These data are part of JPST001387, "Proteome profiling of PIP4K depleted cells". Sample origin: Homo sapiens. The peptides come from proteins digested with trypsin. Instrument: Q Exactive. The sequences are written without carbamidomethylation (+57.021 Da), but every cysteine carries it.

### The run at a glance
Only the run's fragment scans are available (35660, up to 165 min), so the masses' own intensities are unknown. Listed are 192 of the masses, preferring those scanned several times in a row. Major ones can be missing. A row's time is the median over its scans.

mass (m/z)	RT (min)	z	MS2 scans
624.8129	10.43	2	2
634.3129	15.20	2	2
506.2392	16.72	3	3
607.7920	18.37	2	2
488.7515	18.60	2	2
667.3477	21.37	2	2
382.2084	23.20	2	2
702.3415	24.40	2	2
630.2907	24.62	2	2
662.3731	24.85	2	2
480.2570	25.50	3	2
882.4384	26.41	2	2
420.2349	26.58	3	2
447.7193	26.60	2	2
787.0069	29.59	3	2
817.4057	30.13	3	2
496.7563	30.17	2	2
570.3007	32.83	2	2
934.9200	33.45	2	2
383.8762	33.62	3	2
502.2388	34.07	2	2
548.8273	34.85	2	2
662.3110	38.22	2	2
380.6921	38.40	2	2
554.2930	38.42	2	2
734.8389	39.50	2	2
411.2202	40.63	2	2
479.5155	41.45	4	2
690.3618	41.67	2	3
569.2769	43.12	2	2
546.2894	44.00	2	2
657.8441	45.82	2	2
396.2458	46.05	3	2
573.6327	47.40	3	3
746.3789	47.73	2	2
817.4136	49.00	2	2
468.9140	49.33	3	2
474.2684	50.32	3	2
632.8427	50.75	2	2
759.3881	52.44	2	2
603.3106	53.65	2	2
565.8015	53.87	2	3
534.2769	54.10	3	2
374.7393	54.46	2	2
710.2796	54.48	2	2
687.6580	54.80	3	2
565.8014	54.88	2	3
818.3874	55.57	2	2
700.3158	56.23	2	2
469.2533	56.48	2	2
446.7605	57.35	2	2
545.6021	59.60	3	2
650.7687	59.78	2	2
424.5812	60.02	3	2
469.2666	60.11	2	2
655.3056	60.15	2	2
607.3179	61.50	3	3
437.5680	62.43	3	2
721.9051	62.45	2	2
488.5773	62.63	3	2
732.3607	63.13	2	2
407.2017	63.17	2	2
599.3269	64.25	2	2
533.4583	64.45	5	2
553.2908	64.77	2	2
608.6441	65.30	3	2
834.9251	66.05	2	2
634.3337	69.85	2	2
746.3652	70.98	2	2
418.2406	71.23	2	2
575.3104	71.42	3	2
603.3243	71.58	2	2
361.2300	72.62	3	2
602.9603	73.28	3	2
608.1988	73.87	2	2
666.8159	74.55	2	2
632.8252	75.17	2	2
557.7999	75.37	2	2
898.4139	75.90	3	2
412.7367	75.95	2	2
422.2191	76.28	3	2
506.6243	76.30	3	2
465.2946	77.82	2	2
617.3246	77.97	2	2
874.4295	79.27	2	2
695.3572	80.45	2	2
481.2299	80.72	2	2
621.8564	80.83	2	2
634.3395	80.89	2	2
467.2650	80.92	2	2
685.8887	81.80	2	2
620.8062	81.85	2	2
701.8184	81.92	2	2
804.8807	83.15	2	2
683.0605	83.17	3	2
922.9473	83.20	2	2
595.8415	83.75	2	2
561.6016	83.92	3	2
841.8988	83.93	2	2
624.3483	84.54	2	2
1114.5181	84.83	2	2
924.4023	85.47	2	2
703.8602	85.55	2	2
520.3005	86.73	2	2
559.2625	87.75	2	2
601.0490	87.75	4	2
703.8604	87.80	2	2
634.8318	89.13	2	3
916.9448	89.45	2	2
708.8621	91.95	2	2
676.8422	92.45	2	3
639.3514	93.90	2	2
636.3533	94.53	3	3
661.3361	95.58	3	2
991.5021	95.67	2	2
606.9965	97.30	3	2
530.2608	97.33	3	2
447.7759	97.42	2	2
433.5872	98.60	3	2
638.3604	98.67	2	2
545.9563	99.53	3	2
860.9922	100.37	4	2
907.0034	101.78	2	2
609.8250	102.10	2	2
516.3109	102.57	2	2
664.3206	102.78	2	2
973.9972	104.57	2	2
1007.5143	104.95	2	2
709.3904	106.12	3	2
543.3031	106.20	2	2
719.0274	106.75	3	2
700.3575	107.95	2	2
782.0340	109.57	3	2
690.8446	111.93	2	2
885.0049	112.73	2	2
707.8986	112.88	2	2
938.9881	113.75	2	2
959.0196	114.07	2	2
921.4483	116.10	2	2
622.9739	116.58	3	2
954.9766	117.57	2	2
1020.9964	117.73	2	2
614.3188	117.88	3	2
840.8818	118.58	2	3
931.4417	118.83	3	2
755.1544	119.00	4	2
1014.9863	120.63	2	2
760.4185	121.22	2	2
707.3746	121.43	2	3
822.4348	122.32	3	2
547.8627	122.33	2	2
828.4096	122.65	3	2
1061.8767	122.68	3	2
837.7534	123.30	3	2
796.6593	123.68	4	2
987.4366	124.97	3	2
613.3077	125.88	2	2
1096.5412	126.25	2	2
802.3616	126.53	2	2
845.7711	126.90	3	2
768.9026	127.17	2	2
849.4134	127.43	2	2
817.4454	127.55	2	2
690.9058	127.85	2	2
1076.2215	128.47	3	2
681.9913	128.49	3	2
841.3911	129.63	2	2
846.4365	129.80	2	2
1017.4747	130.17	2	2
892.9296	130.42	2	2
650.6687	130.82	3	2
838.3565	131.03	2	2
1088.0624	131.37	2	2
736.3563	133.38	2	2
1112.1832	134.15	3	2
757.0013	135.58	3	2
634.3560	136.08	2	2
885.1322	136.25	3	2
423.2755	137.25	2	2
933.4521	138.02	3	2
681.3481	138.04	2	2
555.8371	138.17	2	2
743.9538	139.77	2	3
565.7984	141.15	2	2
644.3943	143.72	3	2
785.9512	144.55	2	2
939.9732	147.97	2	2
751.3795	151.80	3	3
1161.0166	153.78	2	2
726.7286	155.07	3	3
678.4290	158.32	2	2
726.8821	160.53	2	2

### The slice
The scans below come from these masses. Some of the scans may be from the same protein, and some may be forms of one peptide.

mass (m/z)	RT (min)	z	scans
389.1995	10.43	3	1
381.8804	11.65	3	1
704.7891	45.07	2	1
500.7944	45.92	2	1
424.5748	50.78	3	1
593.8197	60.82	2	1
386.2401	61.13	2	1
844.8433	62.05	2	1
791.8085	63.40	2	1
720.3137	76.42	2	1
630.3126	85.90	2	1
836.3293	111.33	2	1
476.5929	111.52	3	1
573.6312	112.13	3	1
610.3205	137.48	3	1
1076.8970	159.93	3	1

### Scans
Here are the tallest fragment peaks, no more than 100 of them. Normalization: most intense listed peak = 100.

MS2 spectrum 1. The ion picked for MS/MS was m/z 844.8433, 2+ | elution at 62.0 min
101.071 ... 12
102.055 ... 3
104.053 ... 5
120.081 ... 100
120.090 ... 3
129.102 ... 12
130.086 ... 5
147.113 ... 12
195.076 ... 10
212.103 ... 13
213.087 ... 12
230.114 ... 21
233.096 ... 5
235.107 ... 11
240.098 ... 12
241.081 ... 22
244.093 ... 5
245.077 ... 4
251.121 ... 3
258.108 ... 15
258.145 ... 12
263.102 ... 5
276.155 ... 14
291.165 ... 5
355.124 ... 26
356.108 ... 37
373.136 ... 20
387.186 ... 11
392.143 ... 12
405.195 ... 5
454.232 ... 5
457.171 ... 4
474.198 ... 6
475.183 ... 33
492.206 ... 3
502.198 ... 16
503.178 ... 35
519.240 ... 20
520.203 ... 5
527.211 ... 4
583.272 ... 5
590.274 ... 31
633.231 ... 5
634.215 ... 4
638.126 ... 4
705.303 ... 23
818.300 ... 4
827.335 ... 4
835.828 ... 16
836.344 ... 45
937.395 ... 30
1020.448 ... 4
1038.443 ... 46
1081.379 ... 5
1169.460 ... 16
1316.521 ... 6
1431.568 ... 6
Peak labels:
101.071 a1
102.055 Imm-E
104.053 Imm-M
120.081 Imm-F
129.102 y1-H2O
130.086 y1-NH3
147.113 y1
230.114 a2
233.096 internal-MT
235.107 internal-DF-CO
240.098 b2-H2O
241.081 b2-NH3
244.093 internal-NE
245.077 internal-ED
258.108 b2
258.145 y2-H2O
263.102 internal-DF
276.155 y2
355.124 b3-H2O
356.108 b3-NH3
373.136 b3
387.186 y3-H2O
392.143 internal-EDF
405.195 y3
492.206 a4
502.198 b4-H2O
503.178 b4-NH3
519.240 y4
520.203 b4
590.274 y5
633.231 b5-H2O
634.215 b5-NH3
705.303 y6
835.828 p-H2O²⁺
836.344 y7
937.395 y8
1038.443 y9
1081.379 b9-H2O
1169.460 y10
1431.568 y12
Likeliest peptide: QEDFMTTMDANEEK
How sure: very strong

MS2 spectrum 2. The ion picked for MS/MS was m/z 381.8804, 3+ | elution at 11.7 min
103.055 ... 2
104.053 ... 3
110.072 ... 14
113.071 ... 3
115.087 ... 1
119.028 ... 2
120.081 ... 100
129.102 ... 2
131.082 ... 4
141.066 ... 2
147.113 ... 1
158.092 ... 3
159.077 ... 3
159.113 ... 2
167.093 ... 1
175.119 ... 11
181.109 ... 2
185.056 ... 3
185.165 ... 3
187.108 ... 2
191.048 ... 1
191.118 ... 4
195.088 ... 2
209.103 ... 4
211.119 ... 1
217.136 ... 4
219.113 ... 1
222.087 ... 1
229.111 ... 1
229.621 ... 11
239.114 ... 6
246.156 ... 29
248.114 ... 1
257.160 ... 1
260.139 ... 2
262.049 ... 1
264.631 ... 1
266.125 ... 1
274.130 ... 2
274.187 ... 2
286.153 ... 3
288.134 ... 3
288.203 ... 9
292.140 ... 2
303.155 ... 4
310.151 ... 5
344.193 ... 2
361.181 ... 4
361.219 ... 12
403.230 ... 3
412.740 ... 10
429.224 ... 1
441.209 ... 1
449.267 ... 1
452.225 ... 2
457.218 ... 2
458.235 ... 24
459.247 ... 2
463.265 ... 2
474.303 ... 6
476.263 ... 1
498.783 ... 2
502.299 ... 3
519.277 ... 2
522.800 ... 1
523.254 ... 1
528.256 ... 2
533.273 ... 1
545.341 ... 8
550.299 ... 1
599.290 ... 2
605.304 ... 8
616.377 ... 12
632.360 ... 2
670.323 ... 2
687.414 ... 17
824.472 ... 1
Peak labels:
110.072 Imm-H
120.081 Imm-F
158.092 y1-NH3
159.113 internal-SV-CO
175.119 y1
181.109 internal-HA-CO
187.108 internal-SV
191.118 a2
209.103 internal-HA
211.119 internal-TH-CO
219.113 b2
229.111 b4²⁺
239.114 internal-TH
257.160 y2-NH3
264.631 b5²⁺
274.187 y2
292.140 internal-ATH-H2O
310.151 internal-ATH
344.193 y3-NH3
361.219 y3
412.740 y8²⁺
429.224 a4
457.218 b4
463.265 y9²⁺
474.303 y4
498.783 y10²⁺
528.256 b5
545.341 y5
599.290 b6
616.377 y6
687.414 y7
824.472 y8
Likeliest peptide: FATHAAALSVR
How sure: very strong

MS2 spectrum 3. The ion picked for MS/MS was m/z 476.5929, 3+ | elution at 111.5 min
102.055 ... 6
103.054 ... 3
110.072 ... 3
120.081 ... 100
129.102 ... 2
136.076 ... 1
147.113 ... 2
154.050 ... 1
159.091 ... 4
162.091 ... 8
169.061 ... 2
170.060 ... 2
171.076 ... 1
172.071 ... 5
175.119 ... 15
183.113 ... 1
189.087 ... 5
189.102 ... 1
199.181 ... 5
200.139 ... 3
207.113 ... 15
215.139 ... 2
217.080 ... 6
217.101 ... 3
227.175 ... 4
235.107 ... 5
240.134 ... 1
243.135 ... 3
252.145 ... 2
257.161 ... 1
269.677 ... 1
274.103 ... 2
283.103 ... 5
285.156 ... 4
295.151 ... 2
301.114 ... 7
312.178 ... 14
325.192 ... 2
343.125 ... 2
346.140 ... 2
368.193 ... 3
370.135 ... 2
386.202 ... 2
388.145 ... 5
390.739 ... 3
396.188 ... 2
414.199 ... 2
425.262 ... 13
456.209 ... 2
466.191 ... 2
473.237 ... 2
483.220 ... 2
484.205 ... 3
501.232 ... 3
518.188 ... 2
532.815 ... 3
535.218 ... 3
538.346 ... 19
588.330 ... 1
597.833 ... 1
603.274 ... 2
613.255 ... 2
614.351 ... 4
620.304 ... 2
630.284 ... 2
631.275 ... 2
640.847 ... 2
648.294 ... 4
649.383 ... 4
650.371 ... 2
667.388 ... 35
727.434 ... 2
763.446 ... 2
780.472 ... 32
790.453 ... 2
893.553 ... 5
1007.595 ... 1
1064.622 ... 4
Peak labels:
102.055 Imm-E
110.072 Imm-H
120.081 Imm-F
172.071 internal-GN
175.119 y1
189.087 internal-SE-CO
199.181 internal-IL-CO
207.113 a2
215.139 internal-LE-CO
217.080 internal-SE
227.175 internal-IL
235.107 b2
243.135 internal-LE
269.677 y4²⁺
274.103 internal-SEG
283.103 internal-EGN-H2O
285.156 internal-GNI
295.151 y2-NH3
301.114 internal-EGN
312.178 y2
325.192 y5-H2O²⁺
346.140 b3-H2O
388.145 internal-SEGN
390.739 y6²⁺
414.199 internal-EGNI
425.262 y3
518.188 b5-NH3
532.815 y9²⁺
535.218 b5
538.346 y4
588.330 y10-H2O²⁺
620.304 a6
630.284 b6-H2O
631.275 b6-NH3
640.847 y11²⁺
648.294 b6
649.383 y5-H2O
667.388 y5
763.446 y6-NH3
780.472 y6
893.553 y7
1007.595 y8
1064.622 y9
Likeliest peptide: FSEGNILELLHR
How sure: very strong

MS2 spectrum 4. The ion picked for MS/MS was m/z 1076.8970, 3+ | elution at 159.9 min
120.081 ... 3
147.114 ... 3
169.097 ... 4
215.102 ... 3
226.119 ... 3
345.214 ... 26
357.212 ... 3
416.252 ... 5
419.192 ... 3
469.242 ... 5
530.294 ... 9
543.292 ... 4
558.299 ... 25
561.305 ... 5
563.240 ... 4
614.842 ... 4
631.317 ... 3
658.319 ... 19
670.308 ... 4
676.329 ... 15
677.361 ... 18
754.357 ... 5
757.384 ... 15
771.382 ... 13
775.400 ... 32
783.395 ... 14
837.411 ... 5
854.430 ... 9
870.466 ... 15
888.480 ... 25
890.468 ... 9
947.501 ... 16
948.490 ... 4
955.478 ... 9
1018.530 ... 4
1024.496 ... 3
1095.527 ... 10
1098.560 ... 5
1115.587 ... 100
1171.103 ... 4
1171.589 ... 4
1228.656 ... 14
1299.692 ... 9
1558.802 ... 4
Peak labels:
120.081 Imm-F
147.114 y1
169.097 internal-PA
215.102 b2
226.119 internal-PAG
345.214 y3
357.212 internal-GSLV
416.252 y4
419.192 b4
469.242 internal-PGGSVA
530.294 y5
558.299 y11²⁺
563.240 b6
614.842 y12²⁺
658.319 b7-H2O
676.329 b7
677.361 y6
757.384 b8-H2O
775.400 b8
870.466 b9-H2O
888.480 b9
890.468 y8
947.501 y9
1018.530 y10
1098.560 y11-NH3
1115.587 y11
1171.103 y25²⁺
1228.656 y12
1299.692 y13
1558.802 y16
Likeliest peptide: DVGFGSLVIPGGSVASNLATSALPAGNVFNAPTK
How sure: very strong

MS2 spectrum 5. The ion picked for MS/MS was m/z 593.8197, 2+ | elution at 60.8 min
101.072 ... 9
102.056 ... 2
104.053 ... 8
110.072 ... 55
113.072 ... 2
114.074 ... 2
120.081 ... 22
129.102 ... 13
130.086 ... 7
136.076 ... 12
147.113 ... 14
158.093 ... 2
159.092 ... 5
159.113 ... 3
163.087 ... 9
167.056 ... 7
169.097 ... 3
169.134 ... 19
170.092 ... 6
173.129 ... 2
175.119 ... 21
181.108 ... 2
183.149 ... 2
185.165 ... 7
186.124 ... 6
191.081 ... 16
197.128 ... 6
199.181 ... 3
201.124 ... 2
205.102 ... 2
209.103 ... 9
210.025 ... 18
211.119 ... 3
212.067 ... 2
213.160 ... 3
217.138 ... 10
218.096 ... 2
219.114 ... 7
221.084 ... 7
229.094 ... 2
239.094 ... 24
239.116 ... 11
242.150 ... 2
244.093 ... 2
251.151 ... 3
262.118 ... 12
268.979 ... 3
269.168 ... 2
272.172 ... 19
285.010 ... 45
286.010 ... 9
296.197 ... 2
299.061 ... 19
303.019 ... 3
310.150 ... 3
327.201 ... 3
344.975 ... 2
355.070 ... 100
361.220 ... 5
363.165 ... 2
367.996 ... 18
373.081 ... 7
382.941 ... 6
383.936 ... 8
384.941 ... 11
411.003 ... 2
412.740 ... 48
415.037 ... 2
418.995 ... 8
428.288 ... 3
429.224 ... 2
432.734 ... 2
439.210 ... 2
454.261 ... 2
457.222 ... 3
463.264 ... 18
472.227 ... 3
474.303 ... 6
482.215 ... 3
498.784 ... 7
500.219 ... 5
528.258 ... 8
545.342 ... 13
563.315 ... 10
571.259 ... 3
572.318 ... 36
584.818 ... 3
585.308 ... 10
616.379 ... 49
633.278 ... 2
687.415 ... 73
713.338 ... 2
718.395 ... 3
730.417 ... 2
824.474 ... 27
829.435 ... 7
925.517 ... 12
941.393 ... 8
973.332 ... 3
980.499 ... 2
Against scan 2, the neutral mass is about 43.01 Da heavier. Recurring here: that scan's y4, y5, y6, y7, y8, y8²⁺, y9²⁺ and y10²⁺. Shifted by that mass: that scan's b2 to 262.118, b4 to 500.219, b5 to 571.259.
Peak labels:
110.072 Imm-H
120.081 Imm-F
158.093 y1-NH3
163.087 a1
173.129 internal-LS-CO
175.119 y1
181.108 internal-HA-CO
191.081 b1
201.124 internal-LS
209.103 internal-HA
211.119 internal-TH-CO
239.116 internal-TH
262.118 b2
310.150 internal-ATH
327.201 internal-AAAL
361.220 y3
363.165 b3
412.740 y8²⁺
454.261 y9-H2O²⁺
457.222 b9²⁺
463.264 y9²⁺
472.227 a4
474.303 y4
482.215 b4-H2O
498.784 y10²⁺
500.219 b4
545.342 y5
571.259 b5
584.818 p-H2O²⁺
585.308 p-NH3²⁺
616.379 y6
687.415 y7
713.338 b7
824.474 y8
925.517 y9
Likeliest peptide: (+43.01)-FATHAAALSVR
How sure: strong

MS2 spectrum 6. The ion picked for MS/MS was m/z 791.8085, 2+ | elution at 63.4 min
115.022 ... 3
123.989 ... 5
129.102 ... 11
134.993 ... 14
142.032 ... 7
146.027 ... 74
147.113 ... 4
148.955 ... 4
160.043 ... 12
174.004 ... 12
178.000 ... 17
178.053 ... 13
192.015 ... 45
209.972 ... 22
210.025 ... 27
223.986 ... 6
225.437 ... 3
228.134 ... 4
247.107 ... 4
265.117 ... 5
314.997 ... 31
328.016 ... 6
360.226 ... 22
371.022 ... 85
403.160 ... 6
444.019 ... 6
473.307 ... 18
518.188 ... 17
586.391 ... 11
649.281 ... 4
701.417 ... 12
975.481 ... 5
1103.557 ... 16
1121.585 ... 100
Peak labels: no ion series assigned
Likeliest peptide: unknown

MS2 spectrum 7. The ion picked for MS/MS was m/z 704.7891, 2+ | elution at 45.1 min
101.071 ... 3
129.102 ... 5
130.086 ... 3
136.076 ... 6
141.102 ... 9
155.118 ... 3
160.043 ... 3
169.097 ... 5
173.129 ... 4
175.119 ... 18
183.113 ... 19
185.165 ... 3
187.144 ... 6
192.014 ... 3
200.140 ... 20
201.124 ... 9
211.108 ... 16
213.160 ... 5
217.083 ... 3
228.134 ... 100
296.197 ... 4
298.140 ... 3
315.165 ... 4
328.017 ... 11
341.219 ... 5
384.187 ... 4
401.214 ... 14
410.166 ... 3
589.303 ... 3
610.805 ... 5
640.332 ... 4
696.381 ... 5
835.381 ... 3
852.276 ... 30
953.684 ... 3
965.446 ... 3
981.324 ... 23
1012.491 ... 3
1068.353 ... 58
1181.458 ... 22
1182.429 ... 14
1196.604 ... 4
Peak labels: no ion series assigned
Likeliest peptide: unassigned

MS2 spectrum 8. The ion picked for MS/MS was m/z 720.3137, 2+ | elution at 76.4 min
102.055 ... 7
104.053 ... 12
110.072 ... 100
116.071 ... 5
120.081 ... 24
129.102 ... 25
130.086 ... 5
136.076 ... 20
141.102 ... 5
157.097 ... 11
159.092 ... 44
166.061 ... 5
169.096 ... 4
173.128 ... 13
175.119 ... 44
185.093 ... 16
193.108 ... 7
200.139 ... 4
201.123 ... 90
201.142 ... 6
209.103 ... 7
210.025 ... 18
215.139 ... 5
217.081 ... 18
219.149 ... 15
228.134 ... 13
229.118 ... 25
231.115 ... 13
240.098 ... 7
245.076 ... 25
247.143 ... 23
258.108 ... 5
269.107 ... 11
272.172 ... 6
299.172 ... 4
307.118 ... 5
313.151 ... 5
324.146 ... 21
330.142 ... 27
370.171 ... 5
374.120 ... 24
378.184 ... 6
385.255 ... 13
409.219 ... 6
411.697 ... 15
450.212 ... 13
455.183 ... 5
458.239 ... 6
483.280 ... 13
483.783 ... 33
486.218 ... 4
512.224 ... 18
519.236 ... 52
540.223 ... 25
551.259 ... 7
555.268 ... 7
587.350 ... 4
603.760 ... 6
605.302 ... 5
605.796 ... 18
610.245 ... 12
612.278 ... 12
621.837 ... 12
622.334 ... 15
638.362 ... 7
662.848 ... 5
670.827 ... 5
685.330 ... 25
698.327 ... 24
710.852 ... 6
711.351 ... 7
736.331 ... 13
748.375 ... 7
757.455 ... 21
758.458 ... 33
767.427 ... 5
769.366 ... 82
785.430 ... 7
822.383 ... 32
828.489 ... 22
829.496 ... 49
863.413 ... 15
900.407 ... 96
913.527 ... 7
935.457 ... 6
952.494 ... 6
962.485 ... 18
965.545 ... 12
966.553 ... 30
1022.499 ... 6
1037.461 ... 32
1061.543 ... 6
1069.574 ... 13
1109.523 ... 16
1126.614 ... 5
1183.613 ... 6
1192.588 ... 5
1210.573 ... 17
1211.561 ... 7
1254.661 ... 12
Peak labels:
104.053 Imm-M
110.072 Imm-H
120.081 Imm-F
159.092 Imm-W
175.119 y1
217.081 b2
450.212 y4
455.183 internal-WHM
512.224 a4
519.236 y9²⁺
540.223 b4
551.259 y5
603.760 y10-NH3²⁺
612.278 y10²⁺
698.327 y6
769.366 y7
900.407 y8
1037.461 y9
Likeliest peptide: TDWHMAFTGMSR
How sure: very strong
Likely also present: DEEVHAGLGELLR, 2+, precursor 719.37. Ions: b2 245.076, b3 374.120, y5 587.350, b5 610.245, y7 757.455, y8 828.489

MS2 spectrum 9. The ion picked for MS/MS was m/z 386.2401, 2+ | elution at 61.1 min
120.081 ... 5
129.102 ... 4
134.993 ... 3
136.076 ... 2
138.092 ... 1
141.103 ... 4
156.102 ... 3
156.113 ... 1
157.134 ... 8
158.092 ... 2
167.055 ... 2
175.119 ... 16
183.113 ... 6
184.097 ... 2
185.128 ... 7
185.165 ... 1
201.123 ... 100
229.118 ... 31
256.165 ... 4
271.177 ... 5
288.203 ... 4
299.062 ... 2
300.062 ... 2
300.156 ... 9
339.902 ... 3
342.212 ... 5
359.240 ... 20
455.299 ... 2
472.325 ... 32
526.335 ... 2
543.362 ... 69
Peak labels:
157.134 internal-LA-CO
158.092 y1-NH3
175.119 y1
185.128 internal-LA
201.123 a2
229.118 b2
256.165 internal-ALA
271.177 y2-NH3
288.203 y2
300.156 b3
342.212 y3-NH3
359.240 y3
455.299 y4-NH3
472.325 y4
526.335 y5-NH3
543.362 y5
Likeliest peptide: DLALAIR
How sure: very strong

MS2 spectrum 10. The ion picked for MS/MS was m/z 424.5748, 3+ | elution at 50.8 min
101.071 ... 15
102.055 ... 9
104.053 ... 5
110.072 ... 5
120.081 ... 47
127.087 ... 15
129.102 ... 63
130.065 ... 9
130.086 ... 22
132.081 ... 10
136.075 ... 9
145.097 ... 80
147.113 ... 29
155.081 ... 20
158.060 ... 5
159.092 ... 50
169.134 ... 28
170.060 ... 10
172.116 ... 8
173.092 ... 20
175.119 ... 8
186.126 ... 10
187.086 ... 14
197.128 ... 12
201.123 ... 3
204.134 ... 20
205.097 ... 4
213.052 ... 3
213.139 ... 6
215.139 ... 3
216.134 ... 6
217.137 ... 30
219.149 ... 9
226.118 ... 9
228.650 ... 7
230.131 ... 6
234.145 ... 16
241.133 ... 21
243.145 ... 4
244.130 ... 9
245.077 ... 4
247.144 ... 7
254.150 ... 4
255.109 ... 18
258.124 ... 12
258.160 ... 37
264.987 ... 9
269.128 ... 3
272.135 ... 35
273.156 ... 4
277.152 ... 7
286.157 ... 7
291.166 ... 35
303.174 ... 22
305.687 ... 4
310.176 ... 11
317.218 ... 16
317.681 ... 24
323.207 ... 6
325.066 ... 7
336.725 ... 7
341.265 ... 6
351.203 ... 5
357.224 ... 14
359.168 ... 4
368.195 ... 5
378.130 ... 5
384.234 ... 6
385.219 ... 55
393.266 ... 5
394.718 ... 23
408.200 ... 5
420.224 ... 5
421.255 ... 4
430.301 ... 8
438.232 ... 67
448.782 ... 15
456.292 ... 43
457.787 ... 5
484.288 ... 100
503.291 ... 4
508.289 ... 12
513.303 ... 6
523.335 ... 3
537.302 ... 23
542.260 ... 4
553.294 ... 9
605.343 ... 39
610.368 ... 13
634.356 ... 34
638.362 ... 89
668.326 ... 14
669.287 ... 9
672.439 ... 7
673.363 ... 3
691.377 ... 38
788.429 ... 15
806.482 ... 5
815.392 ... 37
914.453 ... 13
Peak labels:
120.081 Imm-F
127.087 internal-PG-CO
129.102 y1-H2O
130.086 y1-NH3
147.113 y1
155.081 internal-PG
169.134 internal-VP-CO
197.128 internal-VP
205.097 internal-FG
216.134 y2-H2O
219.149 internal-VF-CO
234.145 y2
247.144 internal-VF
254.150 internal-VPG
255.109 b2-NH3
272.135 b2
273.156 y3-H2O
291.166 y3
317.681 y6²⁺
351.203 internal-VPGP
357.224 a3
368.195 b3-NH3
385.219 b3
394.718 y8²⁺
420.224 y4-H2O
438.232 y4
456.292 a4
484.288 b4
537.302 y5
610.368 a6
634.356 y6
638.362 b6
673.363 y7-H2O
691.377 y7
788.429 y8
Likeliest peptide: DRLVPGPVFGSK
How sure: very strong

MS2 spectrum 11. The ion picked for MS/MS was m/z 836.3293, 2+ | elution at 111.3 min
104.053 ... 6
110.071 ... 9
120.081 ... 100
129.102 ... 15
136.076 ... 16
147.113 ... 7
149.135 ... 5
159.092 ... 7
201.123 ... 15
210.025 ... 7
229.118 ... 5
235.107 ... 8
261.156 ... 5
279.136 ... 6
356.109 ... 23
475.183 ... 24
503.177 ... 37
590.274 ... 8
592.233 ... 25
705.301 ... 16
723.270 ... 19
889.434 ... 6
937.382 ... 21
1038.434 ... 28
Relative to scan 1, the neutral mass is about 17.03 Da lighter. The peaks in common include that scan's y1, y5, y6, y8 and y9. Shifted by that mass: scan 1's b3 to 356.109, b4 to 503.177.
Peak labels:
104.053 Imm-M
120.081 Imm-F
129.102 y1-H2O
147.113 y1
356.109 b3
475.183 a4
503.177 b4
590.274 y5
705.301 y6
937.382 y8
1038.434 y9
Likeliest peptide: (-17.03)-QEDFMTTMDANEEK
How sure: very strong

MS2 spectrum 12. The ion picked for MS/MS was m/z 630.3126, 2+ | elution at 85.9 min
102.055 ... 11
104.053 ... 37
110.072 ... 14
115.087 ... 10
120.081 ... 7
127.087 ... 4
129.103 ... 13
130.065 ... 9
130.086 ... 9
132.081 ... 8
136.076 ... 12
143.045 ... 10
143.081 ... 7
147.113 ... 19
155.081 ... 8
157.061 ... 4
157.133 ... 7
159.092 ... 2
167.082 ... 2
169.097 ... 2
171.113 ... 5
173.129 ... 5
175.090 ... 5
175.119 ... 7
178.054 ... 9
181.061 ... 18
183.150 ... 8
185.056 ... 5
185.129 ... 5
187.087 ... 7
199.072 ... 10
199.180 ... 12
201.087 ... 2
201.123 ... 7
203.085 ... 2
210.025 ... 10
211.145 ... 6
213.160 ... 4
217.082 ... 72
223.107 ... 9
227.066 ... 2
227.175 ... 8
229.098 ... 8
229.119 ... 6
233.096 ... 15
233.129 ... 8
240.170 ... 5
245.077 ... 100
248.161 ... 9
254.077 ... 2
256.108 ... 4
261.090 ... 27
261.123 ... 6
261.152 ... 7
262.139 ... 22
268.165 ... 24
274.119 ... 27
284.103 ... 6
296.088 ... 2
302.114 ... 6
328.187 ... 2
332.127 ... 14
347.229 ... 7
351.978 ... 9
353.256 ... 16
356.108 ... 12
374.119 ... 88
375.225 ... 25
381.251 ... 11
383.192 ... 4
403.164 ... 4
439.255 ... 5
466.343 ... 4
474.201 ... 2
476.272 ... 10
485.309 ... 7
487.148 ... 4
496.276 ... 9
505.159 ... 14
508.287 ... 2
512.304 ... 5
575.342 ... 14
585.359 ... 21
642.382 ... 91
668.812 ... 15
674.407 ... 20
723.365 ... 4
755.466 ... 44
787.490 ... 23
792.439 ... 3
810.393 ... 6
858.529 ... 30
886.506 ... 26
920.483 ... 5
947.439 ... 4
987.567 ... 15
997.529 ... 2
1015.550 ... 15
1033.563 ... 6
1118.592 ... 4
Peak labels:
102.055 Imm-E
104.053 Imm-M
127.087 internal-GP-CO
129.103 y1-H2O
130.086 y1-NH3
147.113 y1
155.081 internal-GP
171.113 internal-IG
183.150 internal-PI-CO
199.180 internal-II-CO
201.123 internal-ID-CO
211.145 internal-PI
217.082 a2
227.066 b2-H2O
227.175 internal-II
229.119 internal-ID
233.096 internal-EM-CO
245.077 b2
261.090 internal-EM
262.139 y2
268.165 internal-IGP
356.108 b3-H2O
374.119 b3
375.225 y3
381.251 internal-IGPI
439.255 internal-PIID
487.148 b4-H2O
505.159 b4
585.359 y5
642.382 y6
755.466 y7
886.506 y8
1015.550 y9
Likeliest peptide: DEEMIGPIIDK
How sure: very strong
Likely also present: AAMEALVVEVTK, 2+, precursor 630.85. Ions: b2 143.081, y2 248.161, y3 347.229, b4 403.164, b5 474.201, y4 476.272, y5 575.342, y6 674.407, y7 787.490, y8 858.529, y9 987.567

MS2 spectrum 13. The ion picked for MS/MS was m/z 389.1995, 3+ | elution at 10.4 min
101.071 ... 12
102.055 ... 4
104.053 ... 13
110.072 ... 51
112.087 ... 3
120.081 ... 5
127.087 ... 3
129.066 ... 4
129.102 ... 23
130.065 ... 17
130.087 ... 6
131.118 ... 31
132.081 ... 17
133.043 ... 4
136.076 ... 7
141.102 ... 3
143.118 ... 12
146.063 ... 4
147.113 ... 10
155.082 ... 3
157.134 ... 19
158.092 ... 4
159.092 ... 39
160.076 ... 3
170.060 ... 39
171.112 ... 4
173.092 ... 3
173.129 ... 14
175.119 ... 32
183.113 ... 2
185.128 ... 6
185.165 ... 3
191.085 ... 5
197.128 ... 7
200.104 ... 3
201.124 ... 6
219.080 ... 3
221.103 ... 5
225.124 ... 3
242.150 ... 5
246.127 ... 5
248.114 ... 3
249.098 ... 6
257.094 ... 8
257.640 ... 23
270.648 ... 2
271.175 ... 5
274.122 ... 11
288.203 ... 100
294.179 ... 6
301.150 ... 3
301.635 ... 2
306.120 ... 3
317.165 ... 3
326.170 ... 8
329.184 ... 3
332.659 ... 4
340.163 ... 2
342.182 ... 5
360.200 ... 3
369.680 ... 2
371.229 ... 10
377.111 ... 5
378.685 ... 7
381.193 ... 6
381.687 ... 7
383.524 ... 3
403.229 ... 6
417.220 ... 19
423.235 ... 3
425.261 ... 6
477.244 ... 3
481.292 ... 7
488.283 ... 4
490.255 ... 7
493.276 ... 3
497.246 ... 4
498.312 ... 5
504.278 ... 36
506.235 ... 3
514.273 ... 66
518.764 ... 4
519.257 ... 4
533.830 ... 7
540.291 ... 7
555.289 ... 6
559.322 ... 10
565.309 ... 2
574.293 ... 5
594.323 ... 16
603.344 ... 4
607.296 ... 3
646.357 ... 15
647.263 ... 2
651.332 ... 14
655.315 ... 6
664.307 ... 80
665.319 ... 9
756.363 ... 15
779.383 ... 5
Peak labels:
101.071 Imm-Q
110.072 Imm-H
112.087 Imm-R-NH3
158.092 y1-NH3
159.092 Imm-W
175.119 y1
246.127 a2
257.640 y5²⁺
274.122 b2
326.170 y6²⁺
329.184 internal-SIQ
340.163 internal-PGGQ
360.200 y3
381.687 y7-NH3²⁺
383.524 p-NH3³⁺
417.220 y4
490.255 y9²⁺
497.246 b4-H2O
514.273 y5
651.332 y6
779.383 y7
Likeliest peptide: WSIQHPGGQR
How sure: very strong

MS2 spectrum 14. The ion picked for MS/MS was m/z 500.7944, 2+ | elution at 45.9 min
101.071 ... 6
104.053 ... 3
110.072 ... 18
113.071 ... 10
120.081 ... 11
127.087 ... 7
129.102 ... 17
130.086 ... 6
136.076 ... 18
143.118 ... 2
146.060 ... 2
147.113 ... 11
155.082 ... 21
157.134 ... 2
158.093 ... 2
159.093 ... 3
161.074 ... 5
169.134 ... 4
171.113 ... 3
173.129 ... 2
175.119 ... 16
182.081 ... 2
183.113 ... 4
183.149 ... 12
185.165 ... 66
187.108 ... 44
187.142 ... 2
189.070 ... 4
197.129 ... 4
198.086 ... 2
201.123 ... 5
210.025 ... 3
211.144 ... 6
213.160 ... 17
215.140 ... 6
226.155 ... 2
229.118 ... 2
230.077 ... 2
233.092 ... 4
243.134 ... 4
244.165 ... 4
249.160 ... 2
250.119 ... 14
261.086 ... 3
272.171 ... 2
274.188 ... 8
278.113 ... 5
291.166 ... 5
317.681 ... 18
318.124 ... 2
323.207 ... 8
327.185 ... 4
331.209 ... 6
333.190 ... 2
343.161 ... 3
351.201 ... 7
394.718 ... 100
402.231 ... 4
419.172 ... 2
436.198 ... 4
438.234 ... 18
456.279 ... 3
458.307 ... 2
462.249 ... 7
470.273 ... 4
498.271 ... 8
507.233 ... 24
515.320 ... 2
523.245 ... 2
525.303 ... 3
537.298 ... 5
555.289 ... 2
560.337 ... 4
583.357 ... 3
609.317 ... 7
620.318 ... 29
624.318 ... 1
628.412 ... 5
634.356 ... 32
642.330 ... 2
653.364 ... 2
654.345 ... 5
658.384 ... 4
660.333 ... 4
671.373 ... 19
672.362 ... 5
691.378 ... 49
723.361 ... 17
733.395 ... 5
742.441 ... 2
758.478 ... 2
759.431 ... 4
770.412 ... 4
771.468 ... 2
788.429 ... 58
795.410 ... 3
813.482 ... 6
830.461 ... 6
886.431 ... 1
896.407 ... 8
Relative to scan 10, the neutral mass is about 271.13 Da lighter. The peaks in common include scan 10's y3, y4, y5, y6, y6²⁺, y7, y8 and y8²⁺. Shifted by that mass: scan 10's b4 to 213.160 (b2 here).
Peak labels:
120.081 Imm-F
127.087 internal-PG-CO
129.102 y1-H2O
130.086 y1-NH3
147.113 y1
155.082 internal-PG
169.134 internal-VP-CO
185.165 a2
197.129 internal-VP
213.160 b2
291.166 y3
317.681 y6²⁺
351.201 internal-VPGP
394.718 y8²⁺
438.234 y4
498.271 internal-PGPVF
537.298 y5
555.289 internal-PGPVFG
634.356 y6
691.378 y7
770.412 y8-H2O
788.429 y8
Likeliest peptide: LVPGPVFGSK
How sure: very strong

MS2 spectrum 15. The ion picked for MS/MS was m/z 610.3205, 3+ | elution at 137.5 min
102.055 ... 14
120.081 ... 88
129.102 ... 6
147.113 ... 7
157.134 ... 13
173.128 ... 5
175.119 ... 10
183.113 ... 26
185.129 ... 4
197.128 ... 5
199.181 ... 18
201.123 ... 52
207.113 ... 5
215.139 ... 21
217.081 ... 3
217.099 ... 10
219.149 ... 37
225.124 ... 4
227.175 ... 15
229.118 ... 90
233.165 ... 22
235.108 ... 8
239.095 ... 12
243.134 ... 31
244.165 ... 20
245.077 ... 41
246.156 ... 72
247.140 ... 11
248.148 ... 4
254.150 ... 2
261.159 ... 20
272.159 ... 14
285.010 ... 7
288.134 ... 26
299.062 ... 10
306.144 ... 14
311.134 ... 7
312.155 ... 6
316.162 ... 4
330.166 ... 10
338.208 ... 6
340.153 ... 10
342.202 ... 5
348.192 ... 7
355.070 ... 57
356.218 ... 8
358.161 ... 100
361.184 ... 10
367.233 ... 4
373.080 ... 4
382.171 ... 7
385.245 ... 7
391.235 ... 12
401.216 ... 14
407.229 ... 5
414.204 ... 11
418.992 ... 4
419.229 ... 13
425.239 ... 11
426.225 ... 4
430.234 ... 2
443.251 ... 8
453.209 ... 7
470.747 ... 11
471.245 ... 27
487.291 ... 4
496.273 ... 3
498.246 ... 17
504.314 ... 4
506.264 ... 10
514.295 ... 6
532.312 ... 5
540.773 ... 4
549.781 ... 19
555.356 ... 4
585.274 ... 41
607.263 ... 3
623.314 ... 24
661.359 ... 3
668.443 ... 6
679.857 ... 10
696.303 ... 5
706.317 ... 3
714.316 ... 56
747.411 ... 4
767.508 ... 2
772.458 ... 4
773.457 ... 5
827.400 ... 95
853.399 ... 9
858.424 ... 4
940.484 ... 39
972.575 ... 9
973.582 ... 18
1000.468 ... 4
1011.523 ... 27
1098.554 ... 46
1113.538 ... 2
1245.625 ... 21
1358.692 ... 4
Peak labels:
102.055 Imm-E
175.119 y1
201.123 a2
229.118 b2
261.159 y4-NH3²⁺
338.208 internal-LLE-H2O
342.202 b3
356.218 internal-LLE
391.235 y6²⁺
443.251 a4
471.245 b4
623.314 y10²⁺
679.857 y11²⁺
1245.625 y10
Likeliest peptide: DLLELETSM(+15.99)KDLHIR
How sure: strong

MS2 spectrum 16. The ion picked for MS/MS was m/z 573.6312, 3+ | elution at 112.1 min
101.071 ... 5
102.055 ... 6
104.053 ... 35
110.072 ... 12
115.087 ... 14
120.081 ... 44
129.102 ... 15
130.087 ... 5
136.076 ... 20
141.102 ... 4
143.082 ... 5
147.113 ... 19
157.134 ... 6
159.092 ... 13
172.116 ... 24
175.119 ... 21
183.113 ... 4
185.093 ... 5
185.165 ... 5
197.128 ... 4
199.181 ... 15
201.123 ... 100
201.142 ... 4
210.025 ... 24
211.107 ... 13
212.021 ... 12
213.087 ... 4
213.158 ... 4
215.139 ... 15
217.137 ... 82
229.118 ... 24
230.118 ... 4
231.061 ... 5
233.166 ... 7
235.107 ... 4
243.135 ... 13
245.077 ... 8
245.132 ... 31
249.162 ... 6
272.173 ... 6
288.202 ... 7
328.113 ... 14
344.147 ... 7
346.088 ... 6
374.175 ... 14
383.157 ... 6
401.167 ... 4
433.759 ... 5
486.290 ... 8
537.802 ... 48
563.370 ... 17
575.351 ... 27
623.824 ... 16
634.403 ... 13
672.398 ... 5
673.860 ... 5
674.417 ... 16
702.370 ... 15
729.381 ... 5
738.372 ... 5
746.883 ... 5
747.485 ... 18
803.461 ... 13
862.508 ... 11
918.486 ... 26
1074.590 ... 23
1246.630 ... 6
Peak labels:
102.055 Imm-E
104.053 Imm-M
120.081 Imm-F
129.102 y1-H2O
130.087 y1-NH3
147.113 y1
217.137 a2
245.132 b2
328.113 internal-DPD
344.147 internal-DDL
374.175 b3
401.167 internal-EVGD
537.802 y9²⁺
563.370 y4
623.824 y11²⁺
634.403 y5
747.485 y6
862.508 y7
1074.590 y9
1246.630 y11
Likeliest peptide: MLEVGDPDDLAFLRK
How sure: very strong

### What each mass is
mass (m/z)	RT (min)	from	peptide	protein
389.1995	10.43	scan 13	WSIQHPGGQR	FADS2
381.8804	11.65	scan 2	FATHAAALSVR	SFPQ
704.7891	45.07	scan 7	unlabelled	-
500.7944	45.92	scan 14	LVPGPVFGSK	LMAN2
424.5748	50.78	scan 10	DRLVPGPVFGSK	LMAN2
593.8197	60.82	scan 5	(+43.01)-FATHAAALSVR	SFPQ
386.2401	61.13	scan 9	DLALAIR	CAPG
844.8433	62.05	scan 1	QEDFMTTMDANEEK	SPTBN1
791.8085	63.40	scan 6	unlabelled	-
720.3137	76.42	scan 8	TDWHMAFTGMSR	PRRC1
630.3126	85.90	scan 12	DEEMIGPIIDK	OLA1
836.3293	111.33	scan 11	(-17.03)-QEDFMTTMDANEEK	SPTBN1
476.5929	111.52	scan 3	FSEGNILELLHR	NCAPG
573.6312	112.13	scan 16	MLEVGDPDDLAFLRK	MOGS
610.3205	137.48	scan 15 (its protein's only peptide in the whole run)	DLLELETSM(+15.99)KDLHIR	KIF27 (rests on one peptide)
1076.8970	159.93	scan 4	DVGFGSLVIPGGSVASNLATSALPAGNVFNAPTK	SCAF8

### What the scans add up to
- Scans 10 and 14: 2 peptides of Vesicular integral-membrane protein VIP36 (LMAN2, Q12907). These scans cover residues 140-151 of its 356 residues.